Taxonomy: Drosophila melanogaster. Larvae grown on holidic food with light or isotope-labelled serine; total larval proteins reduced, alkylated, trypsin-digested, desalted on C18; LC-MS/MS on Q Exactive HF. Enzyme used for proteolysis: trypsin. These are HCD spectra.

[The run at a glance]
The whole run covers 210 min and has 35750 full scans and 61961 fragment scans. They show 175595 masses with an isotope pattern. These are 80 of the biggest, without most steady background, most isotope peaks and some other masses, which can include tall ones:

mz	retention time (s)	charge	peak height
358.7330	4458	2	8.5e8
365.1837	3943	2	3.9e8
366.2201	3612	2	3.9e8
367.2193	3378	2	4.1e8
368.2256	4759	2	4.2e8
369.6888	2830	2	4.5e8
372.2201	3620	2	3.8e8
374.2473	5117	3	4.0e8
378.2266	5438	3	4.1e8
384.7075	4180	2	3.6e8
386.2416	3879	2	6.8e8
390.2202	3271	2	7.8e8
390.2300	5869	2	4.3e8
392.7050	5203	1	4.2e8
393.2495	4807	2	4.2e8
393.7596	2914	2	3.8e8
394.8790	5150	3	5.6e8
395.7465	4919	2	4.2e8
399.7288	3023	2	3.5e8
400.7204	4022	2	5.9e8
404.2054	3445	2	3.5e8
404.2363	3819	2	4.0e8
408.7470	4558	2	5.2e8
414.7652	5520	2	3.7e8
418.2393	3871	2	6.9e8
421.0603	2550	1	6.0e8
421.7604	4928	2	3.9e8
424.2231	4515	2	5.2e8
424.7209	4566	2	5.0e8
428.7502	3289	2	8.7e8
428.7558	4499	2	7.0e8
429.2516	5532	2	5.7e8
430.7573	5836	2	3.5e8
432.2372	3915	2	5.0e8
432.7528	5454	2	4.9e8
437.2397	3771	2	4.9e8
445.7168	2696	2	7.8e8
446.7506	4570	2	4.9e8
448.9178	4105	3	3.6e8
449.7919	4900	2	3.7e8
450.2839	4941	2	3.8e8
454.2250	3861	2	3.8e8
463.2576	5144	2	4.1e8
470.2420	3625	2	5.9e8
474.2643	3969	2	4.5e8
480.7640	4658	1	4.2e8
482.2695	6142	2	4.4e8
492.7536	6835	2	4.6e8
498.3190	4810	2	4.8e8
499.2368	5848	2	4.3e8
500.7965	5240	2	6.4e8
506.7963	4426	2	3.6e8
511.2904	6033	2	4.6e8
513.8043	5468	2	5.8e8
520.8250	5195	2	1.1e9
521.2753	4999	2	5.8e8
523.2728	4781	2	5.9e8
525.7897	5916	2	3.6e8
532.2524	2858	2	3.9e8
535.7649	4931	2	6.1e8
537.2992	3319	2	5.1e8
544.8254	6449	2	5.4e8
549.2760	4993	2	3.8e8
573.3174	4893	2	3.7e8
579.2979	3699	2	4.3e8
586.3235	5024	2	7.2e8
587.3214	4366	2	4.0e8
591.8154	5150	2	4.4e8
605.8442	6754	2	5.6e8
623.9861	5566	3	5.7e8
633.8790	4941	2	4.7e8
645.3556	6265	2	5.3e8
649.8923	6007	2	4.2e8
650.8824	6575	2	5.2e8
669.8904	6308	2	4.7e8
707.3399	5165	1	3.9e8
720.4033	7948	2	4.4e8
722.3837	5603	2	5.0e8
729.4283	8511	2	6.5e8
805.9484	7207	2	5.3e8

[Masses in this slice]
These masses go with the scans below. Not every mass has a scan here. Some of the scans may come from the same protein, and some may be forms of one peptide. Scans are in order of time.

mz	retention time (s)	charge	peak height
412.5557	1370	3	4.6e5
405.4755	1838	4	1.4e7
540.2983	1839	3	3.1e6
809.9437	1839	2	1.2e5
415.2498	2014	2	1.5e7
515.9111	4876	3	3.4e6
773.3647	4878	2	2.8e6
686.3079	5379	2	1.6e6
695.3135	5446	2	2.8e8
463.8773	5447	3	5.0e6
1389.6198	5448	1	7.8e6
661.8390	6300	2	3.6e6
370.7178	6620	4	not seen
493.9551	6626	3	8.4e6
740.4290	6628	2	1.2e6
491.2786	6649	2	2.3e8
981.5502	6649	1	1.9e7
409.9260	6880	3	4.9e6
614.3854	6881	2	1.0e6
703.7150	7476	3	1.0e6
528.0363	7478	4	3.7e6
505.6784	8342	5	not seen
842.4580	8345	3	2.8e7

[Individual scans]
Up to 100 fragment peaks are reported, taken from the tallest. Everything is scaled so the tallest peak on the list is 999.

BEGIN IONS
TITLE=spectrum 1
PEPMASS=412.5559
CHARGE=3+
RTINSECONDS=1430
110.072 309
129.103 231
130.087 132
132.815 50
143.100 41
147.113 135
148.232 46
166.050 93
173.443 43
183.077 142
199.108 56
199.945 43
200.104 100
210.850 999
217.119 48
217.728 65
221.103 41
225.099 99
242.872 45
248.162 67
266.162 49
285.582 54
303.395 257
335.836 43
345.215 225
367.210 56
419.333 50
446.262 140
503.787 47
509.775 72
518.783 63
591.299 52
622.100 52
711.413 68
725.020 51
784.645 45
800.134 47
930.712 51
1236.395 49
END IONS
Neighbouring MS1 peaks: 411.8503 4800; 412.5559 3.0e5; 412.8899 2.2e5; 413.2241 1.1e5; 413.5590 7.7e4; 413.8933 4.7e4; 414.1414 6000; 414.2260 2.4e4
Best candidate: AQHSTHKTPTK
Confidence: high, 99%
Next best: none
Fragment annotation:
147.113: y1
248.162: y2
345.215: y3
446.262: y4
711.413: y6
518.783: y9(2+)
200.104: b2
129.103: y1-H2O
130.087: y1-NH3
509.775: y9-H2O(2+)
183.077: b2-NH3
367.210: internal THK
110.072: imm(H)

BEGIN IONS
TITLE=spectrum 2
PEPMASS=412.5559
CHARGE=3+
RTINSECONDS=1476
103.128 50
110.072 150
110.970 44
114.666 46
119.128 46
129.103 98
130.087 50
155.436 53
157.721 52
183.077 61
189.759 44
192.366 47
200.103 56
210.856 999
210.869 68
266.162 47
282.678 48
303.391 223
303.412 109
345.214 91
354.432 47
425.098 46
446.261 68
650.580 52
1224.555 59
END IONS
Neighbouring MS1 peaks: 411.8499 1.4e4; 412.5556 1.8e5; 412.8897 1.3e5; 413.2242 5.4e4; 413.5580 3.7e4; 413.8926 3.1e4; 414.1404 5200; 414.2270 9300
Same precursor as scan 1. Shared peaks include that scan's b2, y3 and y4.
Best candidate: AQHSTHKTPTK
Confidence: fairly high, 90%
Next best: none
Fragment annotation:
345.214: y3
446.261: y4
200.103: b2
129.103: y1-H2O
130.087: y1-NH3
183.077: b2-NH3
110.072: imm(H)

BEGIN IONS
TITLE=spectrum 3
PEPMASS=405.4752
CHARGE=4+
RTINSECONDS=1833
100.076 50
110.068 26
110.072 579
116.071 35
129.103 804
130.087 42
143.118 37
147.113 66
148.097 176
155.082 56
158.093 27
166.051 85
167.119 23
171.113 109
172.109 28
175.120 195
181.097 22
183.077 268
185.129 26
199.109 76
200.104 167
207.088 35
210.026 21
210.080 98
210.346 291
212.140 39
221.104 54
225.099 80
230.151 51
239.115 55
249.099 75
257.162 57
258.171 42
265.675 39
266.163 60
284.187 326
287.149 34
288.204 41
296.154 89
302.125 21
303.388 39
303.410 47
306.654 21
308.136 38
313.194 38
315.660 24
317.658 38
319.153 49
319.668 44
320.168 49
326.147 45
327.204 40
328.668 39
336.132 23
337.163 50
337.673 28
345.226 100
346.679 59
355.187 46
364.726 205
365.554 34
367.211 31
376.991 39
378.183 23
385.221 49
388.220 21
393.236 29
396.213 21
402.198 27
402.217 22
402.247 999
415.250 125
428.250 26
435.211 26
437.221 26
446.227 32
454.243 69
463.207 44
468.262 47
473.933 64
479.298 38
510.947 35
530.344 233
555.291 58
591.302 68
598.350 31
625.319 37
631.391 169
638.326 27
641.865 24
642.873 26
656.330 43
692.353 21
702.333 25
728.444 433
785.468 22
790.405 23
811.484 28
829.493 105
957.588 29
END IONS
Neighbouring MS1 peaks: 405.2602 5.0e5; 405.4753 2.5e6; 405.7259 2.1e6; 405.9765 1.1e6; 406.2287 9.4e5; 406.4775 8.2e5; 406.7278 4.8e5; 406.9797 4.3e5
Against scan 1, this peptide measures about 383.23 Da heavier. Recurring here: that scan's b2. Shifted by that mass: scan 1's y1 to 530.344 (y5 here), y2 to 631.391 (y6 here), y3 to 728.444 (y7 here), y4 to 829.493 (y8 here).
Best candidate: AQHSTHKTPTKGGIR
Confidence: high, 99%
Next best: none
Fragment annotation:
175.120: y1
288.204: y2
345.226: y3
402.247: y4
530.344: y5
265.675: y5(2+)
631.391: y6
728.444: y7
364.726: y7(2+)
829.493: y8
415.250: y8(2+)
957.588: y9
479.298: y9(2+)
365.554: y10(3+)
598.350: y11(2+)
641.865: y12(2+)
428.250: y12(3+)
473.933: y13(3+)
200.104: b2
337.163: b3
790.405: b7
446.227: b8(2+)
158.093: y1-NH3
385.221: y4-NH3
257.162: y5-NH3(2+)
811.484: y8-H2O
183.077: b2-NH3
319.153: b3-H2O
437.221: b8-H2O(2+)
172.109: a2
143.118: internal GI-CO
171.113: internal GI
181.097: internal TP-H2O
199.109: internal TP
207.088: internal HS-H2O
212.140: internal KT-H2O
221.104: internal TH-H2O
225.099: internal HS
230.151: internal KT
239.115: internal TH
266.163: internal HK
308.136: internal HST-H2O
326.147: internal HST
327.204: internal KTP
367.211: internal THK
454.243: internal STHK
463.207: internal HSTH
468.262: internal THKT
110.072: imm(H)

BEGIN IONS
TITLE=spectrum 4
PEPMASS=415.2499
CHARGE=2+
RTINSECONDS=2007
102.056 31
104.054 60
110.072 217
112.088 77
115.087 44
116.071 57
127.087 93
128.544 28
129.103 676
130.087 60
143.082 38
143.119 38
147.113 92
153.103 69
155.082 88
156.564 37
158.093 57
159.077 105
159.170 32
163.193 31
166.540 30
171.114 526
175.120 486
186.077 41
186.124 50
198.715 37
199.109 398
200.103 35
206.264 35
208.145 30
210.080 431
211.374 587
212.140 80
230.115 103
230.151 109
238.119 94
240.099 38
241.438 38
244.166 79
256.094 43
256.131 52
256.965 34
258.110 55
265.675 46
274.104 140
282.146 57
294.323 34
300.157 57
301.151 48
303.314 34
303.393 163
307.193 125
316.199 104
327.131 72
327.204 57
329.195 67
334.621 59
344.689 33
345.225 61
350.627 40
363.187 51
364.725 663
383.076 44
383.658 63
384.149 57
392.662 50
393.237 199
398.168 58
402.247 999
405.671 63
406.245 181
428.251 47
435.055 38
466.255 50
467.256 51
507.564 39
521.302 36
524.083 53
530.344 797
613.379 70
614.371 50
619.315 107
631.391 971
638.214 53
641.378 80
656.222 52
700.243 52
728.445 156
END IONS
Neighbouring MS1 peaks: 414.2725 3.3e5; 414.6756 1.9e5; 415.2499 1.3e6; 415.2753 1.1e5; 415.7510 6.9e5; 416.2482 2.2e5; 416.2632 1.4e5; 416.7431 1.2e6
Compared with scan 3, the neutral mass is about 789.39 Da lighter. The peaks in common include that scan's y1, y3, y4, y5, y5(2+), y6, y7 and y7(2+).
Best candidate: TPTKGGIR
Confidence: high, 99%
Next best: none
Fragment annotation:
175.120: y1
345.225: y3
402.247: y4
530.344: y5
265.675: y5(2+)
631.391: y6
316.199: y6(2+)
728.445: y7
364.725: y7(2+)
199.109: b2
300.157: b3
428.251: b4
158.093: y1-NH3
613.379: y6-H2O
614.371: y6-NH3
307.193: y6-H2O(2+)
282.146: b3-H2O
171.114: a2
406.245: parent-H2O(2+)
186.124: internal KG
212.140: internal TK-H2O
230.151: internal TK
327.204: internal PTK
112.088: imm(R-NH3)

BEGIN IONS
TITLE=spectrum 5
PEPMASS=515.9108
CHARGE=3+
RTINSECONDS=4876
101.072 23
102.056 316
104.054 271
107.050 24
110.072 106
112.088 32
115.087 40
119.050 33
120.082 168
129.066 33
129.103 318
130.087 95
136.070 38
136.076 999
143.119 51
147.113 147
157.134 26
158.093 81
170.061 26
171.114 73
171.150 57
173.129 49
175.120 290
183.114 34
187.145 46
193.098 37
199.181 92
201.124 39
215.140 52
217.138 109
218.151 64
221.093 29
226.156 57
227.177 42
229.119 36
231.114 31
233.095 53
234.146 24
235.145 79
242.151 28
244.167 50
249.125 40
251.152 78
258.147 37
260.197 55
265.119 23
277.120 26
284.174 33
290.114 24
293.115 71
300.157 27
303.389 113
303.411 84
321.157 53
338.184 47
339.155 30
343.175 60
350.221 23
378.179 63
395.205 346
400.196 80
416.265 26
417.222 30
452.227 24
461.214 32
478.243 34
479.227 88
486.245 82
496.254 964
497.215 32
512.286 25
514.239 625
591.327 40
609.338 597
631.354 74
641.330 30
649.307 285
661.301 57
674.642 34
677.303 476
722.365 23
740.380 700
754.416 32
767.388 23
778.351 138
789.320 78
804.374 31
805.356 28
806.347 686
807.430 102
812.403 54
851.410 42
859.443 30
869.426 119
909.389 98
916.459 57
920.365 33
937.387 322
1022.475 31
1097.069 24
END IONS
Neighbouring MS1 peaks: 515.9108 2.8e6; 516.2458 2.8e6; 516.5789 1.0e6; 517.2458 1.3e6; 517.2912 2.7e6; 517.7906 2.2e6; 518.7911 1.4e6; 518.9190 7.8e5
Best candidate: RDAGNYEMITGYR
Confidence: high, 99%
Next best: none
Fragment annotation:
175.120: y1
338.184: y2
395.205: y3
496.254: y4
609.338: y5
740.380: y6
869.426: y7
343.175: b3
400.196: b4
514.239: b5
677.303: b6
339.155: b6(2+)
806.347: b7
937.387: b8
158.093: y1-NH3
321.157: y2-NH3
378.179: y3-NH3
478.243: y4-H2O
479.227: y4-NH3
591.327: y5-H2O
722.365: y6-H2O
851.410: y7-H2O
497.215: b5-NH3
789.320: b7-NH3
920.365: b8-NH3
486.245: a5
649.307: a6
778.351: a7
909.389: a8
101.072: internal AG-CO
129.066: internal AG
187.145: internal IT-CO
193.098: internal GY-CO
215.140: internal IT
221.093: internal GY
265.119: internal YE-CO
293.115: internal YE
102.056: imm(E)
104.054: imm(M)
112.088: imm(R-NH3)
136.076: imm(Y)

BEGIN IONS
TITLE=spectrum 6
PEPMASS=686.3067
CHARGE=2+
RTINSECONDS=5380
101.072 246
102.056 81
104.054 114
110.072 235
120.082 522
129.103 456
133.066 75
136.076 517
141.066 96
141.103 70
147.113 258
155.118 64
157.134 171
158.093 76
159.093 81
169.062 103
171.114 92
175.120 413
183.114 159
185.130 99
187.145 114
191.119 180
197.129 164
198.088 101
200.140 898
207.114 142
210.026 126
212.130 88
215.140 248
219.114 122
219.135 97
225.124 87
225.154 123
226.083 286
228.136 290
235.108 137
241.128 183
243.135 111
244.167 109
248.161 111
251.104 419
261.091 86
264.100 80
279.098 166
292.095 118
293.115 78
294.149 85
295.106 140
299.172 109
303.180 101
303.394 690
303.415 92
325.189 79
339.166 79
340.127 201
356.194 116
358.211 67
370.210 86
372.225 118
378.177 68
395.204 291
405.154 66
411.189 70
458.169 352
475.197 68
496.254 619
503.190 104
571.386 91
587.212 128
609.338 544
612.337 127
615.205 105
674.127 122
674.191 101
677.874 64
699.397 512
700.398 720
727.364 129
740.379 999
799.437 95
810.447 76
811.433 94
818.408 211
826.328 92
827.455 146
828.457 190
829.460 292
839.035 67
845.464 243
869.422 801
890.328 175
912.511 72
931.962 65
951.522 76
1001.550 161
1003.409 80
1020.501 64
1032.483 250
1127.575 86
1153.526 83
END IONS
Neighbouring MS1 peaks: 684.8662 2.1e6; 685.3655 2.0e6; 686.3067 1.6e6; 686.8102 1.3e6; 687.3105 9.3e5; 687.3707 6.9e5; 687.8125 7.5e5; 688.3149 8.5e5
Compared with scan 5, the neutral mass is about 174.11 Da lighter. The peaks in common include scan 5's y1, y3, y4, y5, y6 and y7. Shifted by that mass: scan 5's b3 to 169.062 (b2 here), b4 to 226.083 (b3 here), b5 to 340.127 (b4 here), b6 to 503.190 (b5 here).
Best candidate: D[Dehydrated]AGNYEMITGYR
Confidence: fairly high, 85%
Next best: none
Fragment annotation:
175.120: y1
395.204: y3
496.254: y4
609.338: y5
740.379: y6
869.422: y7
1032.483: y8
169.062: b2
226.083: b3
340.127: b4
503.190: b5
158.093: y1-NH3
378.177: y3-NH3
615.205: b6-NH3
141.066: a2
198.088: a3
475.197: a5
102.056: imm(E)
104.054: imm(M)
136.076: imm(Y)

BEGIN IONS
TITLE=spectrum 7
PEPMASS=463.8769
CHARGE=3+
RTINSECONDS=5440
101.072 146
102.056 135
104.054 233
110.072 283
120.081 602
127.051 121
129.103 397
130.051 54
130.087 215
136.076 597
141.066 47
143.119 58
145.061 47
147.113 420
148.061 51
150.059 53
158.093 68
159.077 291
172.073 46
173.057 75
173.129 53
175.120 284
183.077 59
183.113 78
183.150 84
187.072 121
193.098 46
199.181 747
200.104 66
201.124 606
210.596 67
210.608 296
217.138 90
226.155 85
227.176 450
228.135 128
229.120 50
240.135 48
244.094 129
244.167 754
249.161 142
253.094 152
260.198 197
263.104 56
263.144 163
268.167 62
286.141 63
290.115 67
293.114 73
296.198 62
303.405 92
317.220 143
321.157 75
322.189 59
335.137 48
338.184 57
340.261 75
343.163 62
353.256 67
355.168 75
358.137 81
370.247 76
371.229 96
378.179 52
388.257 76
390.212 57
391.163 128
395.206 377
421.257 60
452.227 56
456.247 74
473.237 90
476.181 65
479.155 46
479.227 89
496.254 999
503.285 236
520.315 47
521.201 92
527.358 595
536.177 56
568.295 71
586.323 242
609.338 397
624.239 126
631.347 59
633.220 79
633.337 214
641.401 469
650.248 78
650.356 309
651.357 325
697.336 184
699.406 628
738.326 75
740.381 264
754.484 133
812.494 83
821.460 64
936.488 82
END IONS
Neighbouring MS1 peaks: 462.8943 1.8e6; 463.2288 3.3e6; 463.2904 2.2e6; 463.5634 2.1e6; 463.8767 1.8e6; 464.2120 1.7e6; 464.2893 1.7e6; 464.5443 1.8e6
Against scan 6, the neutral mass is about 18.01 Da heavier. The peaks in common include that scan's y1, y3, y4, y5 and y6. Moved by the same mass: scan 6's b2 to 187.072, b3 to 244.094, b4 to 358.137, b5 to 521.201.
Best candidate: DAGNYEMITGYR
Confidence: high, 99%
Next best: none
Fragment annotation:
175.120: y1
338.184: y2
395.206: y3
496.254: y4
609.338: y5
740.381: y6
187.072: b2
244.094: b3
358.137: b4
521.201: b5
650.248: b6
158.093: y1-NH3
321.157: y2-NH3
378.179: y3-NH3
479.227: y4-NH3
633.220: b6-NH3
159.077: a2
335.137: internal GNY
102.056: imm(E)
104.054: imm(M)
136.076: imm(Y)
Further peaks fit a co-eluting peptide: LLILNDPK (2+), giving y1 147.113, b2 227.176, y2 244.167, b3 340.261, y4 473.237, y5 586.323, y6 699.406, y7 812.494

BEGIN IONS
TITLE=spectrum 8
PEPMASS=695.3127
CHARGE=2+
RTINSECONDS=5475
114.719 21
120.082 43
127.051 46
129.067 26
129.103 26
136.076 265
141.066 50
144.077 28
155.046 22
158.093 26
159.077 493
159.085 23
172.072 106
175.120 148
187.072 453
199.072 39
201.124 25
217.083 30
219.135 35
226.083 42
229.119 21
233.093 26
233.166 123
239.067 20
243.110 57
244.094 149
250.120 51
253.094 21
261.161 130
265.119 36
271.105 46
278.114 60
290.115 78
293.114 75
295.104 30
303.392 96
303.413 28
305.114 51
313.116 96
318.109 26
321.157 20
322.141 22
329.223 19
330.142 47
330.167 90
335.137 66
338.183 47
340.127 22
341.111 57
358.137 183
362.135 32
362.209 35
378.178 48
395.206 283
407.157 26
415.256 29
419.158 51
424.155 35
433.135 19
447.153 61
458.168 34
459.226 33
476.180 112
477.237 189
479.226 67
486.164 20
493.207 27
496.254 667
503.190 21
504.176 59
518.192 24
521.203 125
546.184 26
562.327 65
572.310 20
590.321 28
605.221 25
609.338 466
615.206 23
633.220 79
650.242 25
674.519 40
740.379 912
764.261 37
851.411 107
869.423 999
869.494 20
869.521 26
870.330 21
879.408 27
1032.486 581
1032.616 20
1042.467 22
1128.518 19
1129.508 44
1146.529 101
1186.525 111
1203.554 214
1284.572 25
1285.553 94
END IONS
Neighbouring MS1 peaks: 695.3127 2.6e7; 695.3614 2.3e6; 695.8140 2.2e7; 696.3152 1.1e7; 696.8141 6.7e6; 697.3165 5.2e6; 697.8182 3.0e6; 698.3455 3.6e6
Same neutral mass as scan 7, in a different charge state. Shared peaks include scan 7's b5, b6, y1, y2, y3, y4, y5 and y6.
Best candidate: DAGNYEMITGYR
Confidence: high, 99%
Next best: none
Fragment annotation:
175.120: y1
338.183: y2
395.206: y3
496.254: y4
609.338: y5
740.379: y6
869.423: y7
1032.486: y8
1146.529: y9
1203.554: y10
187.072: b2
244.094: b3
358.137: b4
521.203: b5
650.242: b6
158.093: y1-NH3
321.157: y2-NH3
378.178: y3-NH3
479.226: y4-NH3
851.411: y7-H2O
1128.518: y9-H2O
1129.508: y9-NH3
1186.525: y10-NH3
226.083: b3-H2O
340.127: b4-H2O
341.111: b4-NH3
503.190: b5-H2O
504.176: b5-NH3
633.220: b6-NH3
764.261: b7-NH3
159.077: a2
330.142: a4
493.207: a5
129.067: internal AG
144.077: internal GN-CO
172.072: internal GN
243.110: internal AGN
250.120: internal NY-CO
265.119: internal YE-CO
278.114: internal NY
293.114: internal YE
322.141: internal TGY
335.137: internal GNY
407.157: internal NYE
424.155: internal YEM
136.076: imm(Y)

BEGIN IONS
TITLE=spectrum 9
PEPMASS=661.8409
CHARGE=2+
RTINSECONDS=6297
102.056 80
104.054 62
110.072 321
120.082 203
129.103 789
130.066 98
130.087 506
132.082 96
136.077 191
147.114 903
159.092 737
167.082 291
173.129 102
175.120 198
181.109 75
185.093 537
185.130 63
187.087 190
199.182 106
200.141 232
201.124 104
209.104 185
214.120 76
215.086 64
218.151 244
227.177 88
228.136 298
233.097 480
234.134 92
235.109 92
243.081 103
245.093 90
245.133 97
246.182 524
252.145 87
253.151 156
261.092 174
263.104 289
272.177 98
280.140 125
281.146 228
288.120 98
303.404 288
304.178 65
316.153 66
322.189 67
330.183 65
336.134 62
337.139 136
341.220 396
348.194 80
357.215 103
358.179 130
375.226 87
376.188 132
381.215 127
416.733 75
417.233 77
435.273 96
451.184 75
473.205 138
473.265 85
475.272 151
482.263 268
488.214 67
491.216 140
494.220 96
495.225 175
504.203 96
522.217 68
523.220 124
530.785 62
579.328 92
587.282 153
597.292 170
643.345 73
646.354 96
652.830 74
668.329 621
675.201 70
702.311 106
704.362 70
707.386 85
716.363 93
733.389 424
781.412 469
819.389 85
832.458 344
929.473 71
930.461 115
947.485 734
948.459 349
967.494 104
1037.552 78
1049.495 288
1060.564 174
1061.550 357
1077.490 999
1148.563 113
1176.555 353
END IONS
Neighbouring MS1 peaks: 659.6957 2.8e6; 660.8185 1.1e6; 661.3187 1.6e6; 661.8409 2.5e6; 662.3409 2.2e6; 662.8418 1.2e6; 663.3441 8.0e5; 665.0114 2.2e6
Best candidate: [Formyl]-FSLDVSRDEVK
Confidence: low, 55%
Next best: FS[Formyl]LDVSRDEVK (very low, 30%)
The site of the modification is ambiguous.
Fragment annotation for the leading candidate:
147.114: y1
246.182: y2
375.226: y3
646.354: y5
733.389: y6
832.458: y7
416.733: y7(2+)
947.485: y8
1060.564: y9
530.785: y9(2+)
263.104: b2
376.188: b3
491.216: b4
1077.490: b9
1176.555: b10
129.103: y1-H2O
130.087: y1-NH3
357.215: y3-H2O
716.363: y6-NH3
929.473: y8-H2O
930.461: y8-NH3
245.093: b2-H2O
358.179: b3-H2O
473.205: b4-H2O
235.109: a2
348.194: a3
1049.495: a9
1148.563: a10
652.830: parent-H2O(2+)
316.153: internal SLD
488.214: internal SRDE
102.056: imm(E)
120.082: imm(F)
417.233: y7(2+)+i

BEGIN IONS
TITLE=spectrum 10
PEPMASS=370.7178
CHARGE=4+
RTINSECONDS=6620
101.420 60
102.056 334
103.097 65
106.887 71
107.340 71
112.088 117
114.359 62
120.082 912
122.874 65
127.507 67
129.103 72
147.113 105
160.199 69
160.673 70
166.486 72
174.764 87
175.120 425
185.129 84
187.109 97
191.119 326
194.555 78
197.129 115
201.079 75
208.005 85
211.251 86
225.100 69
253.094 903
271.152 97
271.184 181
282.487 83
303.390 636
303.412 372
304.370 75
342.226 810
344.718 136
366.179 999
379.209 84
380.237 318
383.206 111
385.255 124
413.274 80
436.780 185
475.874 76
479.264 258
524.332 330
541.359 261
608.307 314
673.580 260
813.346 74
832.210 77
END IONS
Best candidate: DHIIEIAFPLRR
Confidence: high, 99%
Next best: none
Fragment annotation:
175.120: y1
541.359: y4
271.184: y4(2+)
344.718: y5(2+)
380.237: y6(2+)
436.780: y7(2+)
253.094: b2
366.179: b3
479.264: b4
608.307: b5
524.332: y4-NH3
225.100: a2
185.129: internal IA
102.056: imm(E)
112.088: imm(R-NH3)
120.082: imm(F)

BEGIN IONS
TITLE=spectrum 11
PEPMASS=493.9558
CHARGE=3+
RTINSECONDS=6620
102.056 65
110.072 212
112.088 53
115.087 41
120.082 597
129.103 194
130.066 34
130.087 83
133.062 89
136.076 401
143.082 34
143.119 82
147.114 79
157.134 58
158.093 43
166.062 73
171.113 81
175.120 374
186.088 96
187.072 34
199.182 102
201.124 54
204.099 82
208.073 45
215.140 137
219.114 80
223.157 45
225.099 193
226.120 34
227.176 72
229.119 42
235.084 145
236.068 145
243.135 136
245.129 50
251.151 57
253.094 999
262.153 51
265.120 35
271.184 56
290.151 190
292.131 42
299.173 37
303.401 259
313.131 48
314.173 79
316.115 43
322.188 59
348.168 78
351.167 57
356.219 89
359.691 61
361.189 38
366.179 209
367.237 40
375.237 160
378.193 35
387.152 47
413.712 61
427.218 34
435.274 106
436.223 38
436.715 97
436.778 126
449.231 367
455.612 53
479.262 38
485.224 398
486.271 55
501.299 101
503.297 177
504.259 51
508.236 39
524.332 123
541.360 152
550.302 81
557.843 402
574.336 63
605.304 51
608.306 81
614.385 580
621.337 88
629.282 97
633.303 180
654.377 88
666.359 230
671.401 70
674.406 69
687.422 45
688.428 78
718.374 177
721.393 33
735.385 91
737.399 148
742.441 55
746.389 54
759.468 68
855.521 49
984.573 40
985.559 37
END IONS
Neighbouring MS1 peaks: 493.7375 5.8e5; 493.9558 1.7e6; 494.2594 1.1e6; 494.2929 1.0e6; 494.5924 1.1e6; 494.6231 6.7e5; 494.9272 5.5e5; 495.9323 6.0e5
Same neutral mass as scan 10, in a different charge state and at about the same time. Recurring here: that scan's b2, b3, b4, b5, y1, y4, y4(2+) and y7(2+).
Best candidate: DHIIEIAFPLRR
Confidence: high, 99%
Next best: none
Fragment annotation:
175.120: y1
541.360: y4
271.184: y4(2+)
688.428: y5
759.468: y6
436.778: y7(2+)
501.299: y8(2+)
557.843: y9(2+)
614.385: y10(2+)
455.612: y11(3+)
253.094: b2
366.179: b3
479.262: b4
608.306: b5
721.393: b6
158.093: y1-NH3
524.332: y4-NH3
671.401: y5-NH3
742.441: y6-NH3
855.521: y7-NH3
984.573: y8-NH3
674.406: y11-NH3(2+)
235.084: b2-H2O
348.168: b3-H2O
225.099: a2
199.182: internal II-CO
215.140: internal IE-CO
219.114: internal AF
223.157: internal HI-CO
227.176: internal II
243.135: internal IE
245.129: internal FP
251.151: internal HI
314.173: internal EIA
356.219: internal IIE
102.056: imm(E)
110.072: imm(H)
112.088: imm(R-NH3)
120.082: imm(F)

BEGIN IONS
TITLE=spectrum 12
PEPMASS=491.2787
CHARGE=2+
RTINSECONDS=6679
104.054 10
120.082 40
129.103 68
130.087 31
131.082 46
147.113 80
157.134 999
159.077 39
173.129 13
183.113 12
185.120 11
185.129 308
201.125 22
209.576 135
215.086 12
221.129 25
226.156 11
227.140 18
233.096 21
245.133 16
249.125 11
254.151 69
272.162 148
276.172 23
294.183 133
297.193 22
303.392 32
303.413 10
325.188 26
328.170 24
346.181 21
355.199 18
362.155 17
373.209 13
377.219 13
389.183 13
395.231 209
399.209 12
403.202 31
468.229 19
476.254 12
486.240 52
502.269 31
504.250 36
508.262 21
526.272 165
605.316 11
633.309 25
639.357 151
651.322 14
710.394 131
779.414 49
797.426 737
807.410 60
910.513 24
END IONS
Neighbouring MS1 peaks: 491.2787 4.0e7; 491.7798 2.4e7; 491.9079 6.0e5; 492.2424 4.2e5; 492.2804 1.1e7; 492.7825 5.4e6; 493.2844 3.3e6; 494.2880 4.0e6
Best candidate: ALSALMTFK
Confidence: high, 99%
Next best: none
Fragment annotation:
147.113: y1
294.183: y2
395.231: y3
526.272: y4
639.357: y5
710.394: y6
797.426: y7
910.513: y8
185.129: b2
272.162: b3
129.103: y1-H2O
130.087: y1-NH3
276.172: y2-H2O
377.219: y3-H2O
508.262: y4-H2O
779.414: y7-H2O
254.151: b3-H2O
325.188: b4-H2O
157.134: a2
131.082: internal SA-CO
159.077: internal SA
173.129: internal LS-CO
183.113: internal LS-H2O
201.125: internal LS
215.086: internal MT-H2O
221.129: internal TF-CO
233.096: internal MT
245.133: internal LM
249.125: internal TF
328.170: internal LMT-H2O
346.181: internal LMT
403.202: internal SALM
104.054: imm(M)
120.082: imm(F)

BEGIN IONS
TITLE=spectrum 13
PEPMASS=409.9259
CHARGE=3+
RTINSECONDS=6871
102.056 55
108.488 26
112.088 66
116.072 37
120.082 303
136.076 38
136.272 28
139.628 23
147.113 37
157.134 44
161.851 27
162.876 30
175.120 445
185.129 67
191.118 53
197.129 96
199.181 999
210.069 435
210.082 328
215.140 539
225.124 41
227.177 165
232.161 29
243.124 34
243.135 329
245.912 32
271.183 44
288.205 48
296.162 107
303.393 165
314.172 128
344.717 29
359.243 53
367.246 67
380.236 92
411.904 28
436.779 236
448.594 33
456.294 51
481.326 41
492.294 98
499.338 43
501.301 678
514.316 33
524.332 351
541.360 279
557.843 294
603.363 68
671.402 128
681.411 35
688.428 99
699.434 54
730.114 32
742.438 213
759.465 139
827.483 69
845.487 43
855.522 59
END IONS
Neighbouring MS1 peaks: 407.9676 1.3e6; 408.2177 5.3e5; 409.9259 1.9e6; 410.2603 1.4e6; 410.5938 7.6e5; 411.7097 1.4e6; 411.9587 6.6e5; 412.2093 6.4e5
Relative to scan 10, this peptide measures about 252.09 Da lighter. Recurring here: scan 10's y1, y4, y4(2+), y5(2+), y6(2+) and y7(2+). Moved by the same mass: that scan's b4 to 227.177 (b2 here).
Best candidate: IIEIAFPLRR
Confidence: high, 99%
Next best: none
Fragment annotation:
175.120: y1
541.360: y4
271.183: y4(2+)
688.428: y5
344.717: y5(2+)
759.465: y6
380.236: y6(2+)
436.779: y7(2+)
501.301: y8(2+)
557.843: y9(2+)
227.177: b2
524.332: y4-NH3
671.402: y5-NH3
742.438: y6-NH3
855.522: y7-NH3
492.294: y8-H2O(2+)
199.181: a2
157.134: internal IA-CO
185.129: internal IA
215.140: internal IE-CO
225.124: internal IE-H2O
243.135: internal IE
296.162: internal EIA-H2O
314.172: internal EIA
367.246: internal PLR
514.316: internal FPLR
102.056: imm(E)
112.088: imm(R-NH3)
120.082: imm(F)

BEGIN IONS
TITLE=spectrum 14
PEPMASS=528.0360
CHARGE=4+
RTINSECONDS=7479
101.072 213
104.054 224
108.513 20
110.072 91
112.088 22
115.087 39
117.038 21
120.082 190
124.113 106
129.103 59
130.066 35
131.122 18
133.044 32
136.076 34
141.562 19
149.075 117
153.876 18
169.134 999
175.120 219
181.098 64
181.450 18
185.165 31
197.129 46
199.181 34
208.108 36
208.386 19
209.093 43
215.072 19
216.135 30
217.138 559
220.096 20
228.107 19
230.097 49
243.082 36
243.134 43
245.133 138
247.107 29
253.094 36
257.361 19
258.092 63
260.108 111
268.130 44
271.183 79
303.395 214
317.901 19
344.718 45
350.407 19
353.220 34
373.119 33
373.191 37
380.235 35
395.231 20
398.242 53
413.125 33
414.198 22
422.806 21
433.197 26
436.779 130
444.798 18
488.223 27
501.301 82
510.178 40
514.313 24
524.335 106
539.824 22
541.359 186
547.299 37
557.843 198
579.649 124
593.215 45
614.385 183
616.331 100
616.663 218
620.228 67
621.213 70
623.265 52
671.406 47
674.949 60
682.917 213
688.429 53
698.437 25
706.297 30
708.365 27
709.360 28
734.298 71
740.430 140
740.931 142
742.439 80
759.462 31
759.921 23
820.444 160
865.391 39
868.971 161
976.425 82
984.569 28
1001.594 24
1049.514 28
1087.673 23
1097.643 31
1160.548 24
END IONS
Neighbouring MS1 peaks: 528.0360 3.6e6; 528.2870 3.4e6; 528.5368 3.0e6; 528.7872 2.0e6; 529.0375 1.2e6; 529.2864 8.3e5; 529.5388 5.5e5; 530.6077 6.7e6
Against scan 11, this peptide measures about 629.27 Da heavier. The peaks in common include scan 11's y4, y4(2+), y5, y6, y7(2+), y8(2+), y9(2+) and y10(2+).
Best candidate: LMQPC[Carbamidomethyl]DHIIEIAFPLRR
Confidence: high, 99%
Next best: none
Fragment annotation:
175.120: y1
541.359: y4
271.183: y4(2+)
688.429: y5
344.718: y5(2+)
759.462: y6
380.235: y6(2+)
436.779: y7(2+)
1001.594: y8
501.301: y8(2+)
557.843: y9(2+)
614.385: y10(2+)
682.917: y11(2+)
740.430: y12(2+)
820.444: y13(2+)
547.299: y13(3+)
868.971: y14(2+)
579.649: y14(3+)
245.133: b2
373.191: b3
524.335: y4-NH3
671.406: y5-NH3
742.439: y6-NH3
984.569: y8-NH3
1097.643: y9-NH3
217.138: a2
230.097: internal PC[Carbamidomethyl]-CO
243.134: internal IE
253.094: internal DH
258.092: internal PC[Carbamidomethyl]
260.108: internal MQ
373.119: internal PC[Carbamidomethyl]D
413.125: internal C[Carbamidomethyl]DH
510.178: internal PC[Carbamidomethyl]DH
514.313: internal FPLR
623.265: internal PC[Carbamidomethyl]DHI
101.072: imm(Q)
104.054: imm(M)
110.072: imm(H)
112.088: imm(R-NH3)
120.082: imm(F)
133.044: imm(C(cam))
740.931: y12(2+)+i

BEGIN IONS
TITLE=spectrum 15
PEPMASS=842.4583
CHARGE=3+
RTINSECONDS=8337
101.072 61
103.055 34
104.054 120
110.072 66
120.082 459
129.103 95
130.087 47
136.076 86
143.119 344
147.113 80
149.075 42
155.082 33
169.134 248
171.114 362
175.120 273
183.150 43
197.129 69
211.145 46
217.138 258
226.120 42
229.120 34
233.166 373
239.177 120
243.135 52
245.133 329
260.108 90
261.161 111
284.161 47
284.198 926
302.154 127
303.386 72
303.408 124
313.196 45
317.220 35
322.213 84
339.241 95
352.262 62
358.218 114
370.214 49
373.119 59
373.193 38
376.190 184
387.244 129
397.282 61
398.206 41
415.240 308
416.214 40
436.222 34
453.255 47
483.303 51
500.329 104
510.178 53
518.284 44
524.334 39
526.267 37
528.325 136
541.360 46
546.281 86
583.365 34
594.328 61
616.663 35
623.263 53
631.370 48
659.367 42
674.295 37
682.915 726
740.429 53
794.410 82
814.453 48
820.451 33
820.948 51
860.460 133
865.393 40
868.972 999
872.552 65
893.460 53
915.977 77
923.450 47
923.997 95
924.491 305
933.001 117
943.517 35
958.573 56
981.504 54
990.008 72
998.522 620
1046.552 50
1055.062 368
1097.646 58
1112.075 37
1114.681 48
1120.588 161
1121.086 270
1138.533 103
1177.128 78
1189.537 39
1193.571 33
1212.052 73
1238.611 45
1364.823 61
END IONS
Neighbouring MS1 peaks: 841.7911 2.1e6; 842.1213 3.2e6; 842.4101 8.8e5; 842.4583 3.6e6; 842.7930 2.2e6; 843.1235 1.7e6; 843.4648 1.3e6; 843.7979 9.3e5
Best candidate: GILMLMQPC[Carbamidomethyl]DHIIEIAFPLRR picked at isotope +2
Confidence: high, 99%
Next best: none
Fragment annotation:
175.120: y1
541.360: y4
872.552: y7
1114.681: y9
1364.823: y11
682.915: y11(2+)
740.429: y12(2+)
820.451: y13(2+)
868.972: y14(2+)
933.001: y15(2+)
998.522: y16(2+)
1055.062: y17(2+)
1120.588: y18(2+)
1177.128: y19(2+)
171.114: b2
284.198: b3
415.240: b4
528.325: b5
659.367: b6
524.334: y4-NH3
1097.646: y9-NH3
860.460: y14-NH3(2+)
923.997: y15-H2O(2+)
924.491: y15-NH3(2+)
990.008: y16-NH3(2+)
1046.552: y17-NH3(2+)
1112.075: y18-NH3(2+)
143.119: a2
387.244: a4
500.329: a5
631.370: a6
183.150: internal PL-CO
211.145: internal PL
217.138: internal LM-CO
226.120: internal QP
243.135: internal IE
245.133: internal LM
260.108: internal MQ
358.218: internal ILM
373.119: internal PC[Carbamidomethyl]D
373.193: internal LMQ
510.178: internal PC[Carbamidomethyl]DH
623.263: internal PC[Carbamidomethyl]DHI
101.072: imm(Q)
104.054: imm(M)
110.072: imm(H)
120.082: imm(F)
820.948: y13(2+)+i
1121.086: y18(2+)+i

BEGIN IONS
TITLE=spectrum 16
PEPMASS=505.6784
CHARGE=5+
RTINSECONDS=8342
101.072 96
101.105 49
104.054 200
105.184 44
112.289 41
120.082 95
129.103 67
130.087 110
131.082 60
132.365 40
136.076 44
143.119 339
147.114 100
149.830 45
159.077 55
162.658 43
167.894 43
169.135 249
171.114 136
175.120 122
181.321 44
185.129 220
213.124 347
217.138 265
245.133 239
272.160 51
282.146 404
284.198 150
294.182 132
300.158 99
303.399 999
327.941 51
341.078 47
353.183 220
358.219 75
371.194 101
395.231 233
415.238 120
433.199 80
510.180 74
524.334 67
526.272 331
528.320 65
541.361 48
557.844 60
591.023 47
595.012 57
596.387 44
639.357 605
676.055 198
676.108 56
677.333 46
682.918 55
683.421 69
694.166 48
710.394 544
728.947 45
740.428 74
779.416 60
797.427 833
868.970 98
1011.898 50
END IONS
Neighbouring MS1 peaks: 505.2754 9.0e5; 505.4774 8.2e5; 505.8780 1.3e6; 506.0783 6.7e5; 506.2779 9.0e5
Best candidate: GILMLMQPC[Carbamidomethyl]DHIIEIAFPLRR picked at isotope +1
Confidence: high, 98%
Next best: none
Fragment annotation:
175.120: y1
541.361: y4
557.844: y9(2+)
682.918: y11(2+)
740.428: y12(2+)
868.970: y14(2+)
171.114: b2
284.198: b3
415.238: b4
528.320: b5
524.334: y4-NH3
143.119: a2
101.072: imm(Q)
104.054: imm(M)
120.082: imm(F)
683.421: y11(2+)+i

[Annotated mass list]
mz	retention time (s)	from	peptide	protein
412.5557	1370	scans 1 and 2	AQHSTHKTPTK	Gdh
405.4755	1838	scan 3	AQHSTHKTPTKGGIR	Gdh
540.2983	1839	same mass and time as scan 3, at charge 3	AQHSTHKTPTKGGIR	Gdh
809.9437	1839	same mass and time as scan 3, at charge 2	AQHSTHKTPTKGGIR	Gdh
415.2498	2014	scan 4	TPTKGGIR	Gdh
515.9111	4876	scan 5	RDAGNYEMITGYR	Gdh
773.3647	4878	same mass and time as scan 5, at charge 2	RDAGNYEMITGYR	Gdh
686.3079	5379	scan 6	D[Dehydrated]AGNYEMITGYR	Gdh
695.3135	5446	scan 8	DAGNYEMITGYR	Gdh
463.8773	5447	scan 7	DAGNYEMITGYR	Gdh
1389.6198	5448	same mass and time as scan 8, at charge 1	DAGNYEMITGYR	Gdh
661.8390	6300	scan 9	[Formyl]-FSLDVSRDEVK (site uncertain)	Gdh
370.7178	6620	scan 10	DHIIEIAFPLRR	Gdh
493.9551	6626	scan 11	DHIIEIAFPLRR	Gdh
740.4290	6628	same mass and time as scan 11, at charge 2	DHIIEIAFPLRR	Gdh
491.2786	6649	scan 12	ALSALMTFK	Gdh
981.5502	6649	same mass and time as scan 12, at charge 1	ALSALMTFK	Gdh
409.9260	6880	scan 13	IIEIAFPLRR	Gdh
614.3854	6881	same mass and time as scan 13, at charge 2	IIEIAFPLRR	Gdh
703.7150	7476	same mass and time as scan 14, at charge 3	LMQPC[Carbamidomethyl]DHIIEIAFPLRR	Gdh
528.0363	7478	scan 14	LMQPC[Carbamidomethyl]DHIIEIAFPLRR	Gdh
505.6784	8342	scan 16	GILMLMQPC[Carbamidomethyl]DHIIEIAFPLRR picked at isotope +1	Gdh
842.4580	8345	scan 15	GILMLMQPC[Carbamidomethyl]DHIIEIAFPLRR picked at isotope +2	Gdh

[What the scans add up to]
- Scans 1, 2, 3, 4, 5, 6, 7, 8, 9, 10, 11, 12, 13, 14, 15 and 16: 11 peptides of Glutamate dehydrogenase, mitochondrial (Gdh, P54385). These scans cover residues 95-162 of its 562 residues.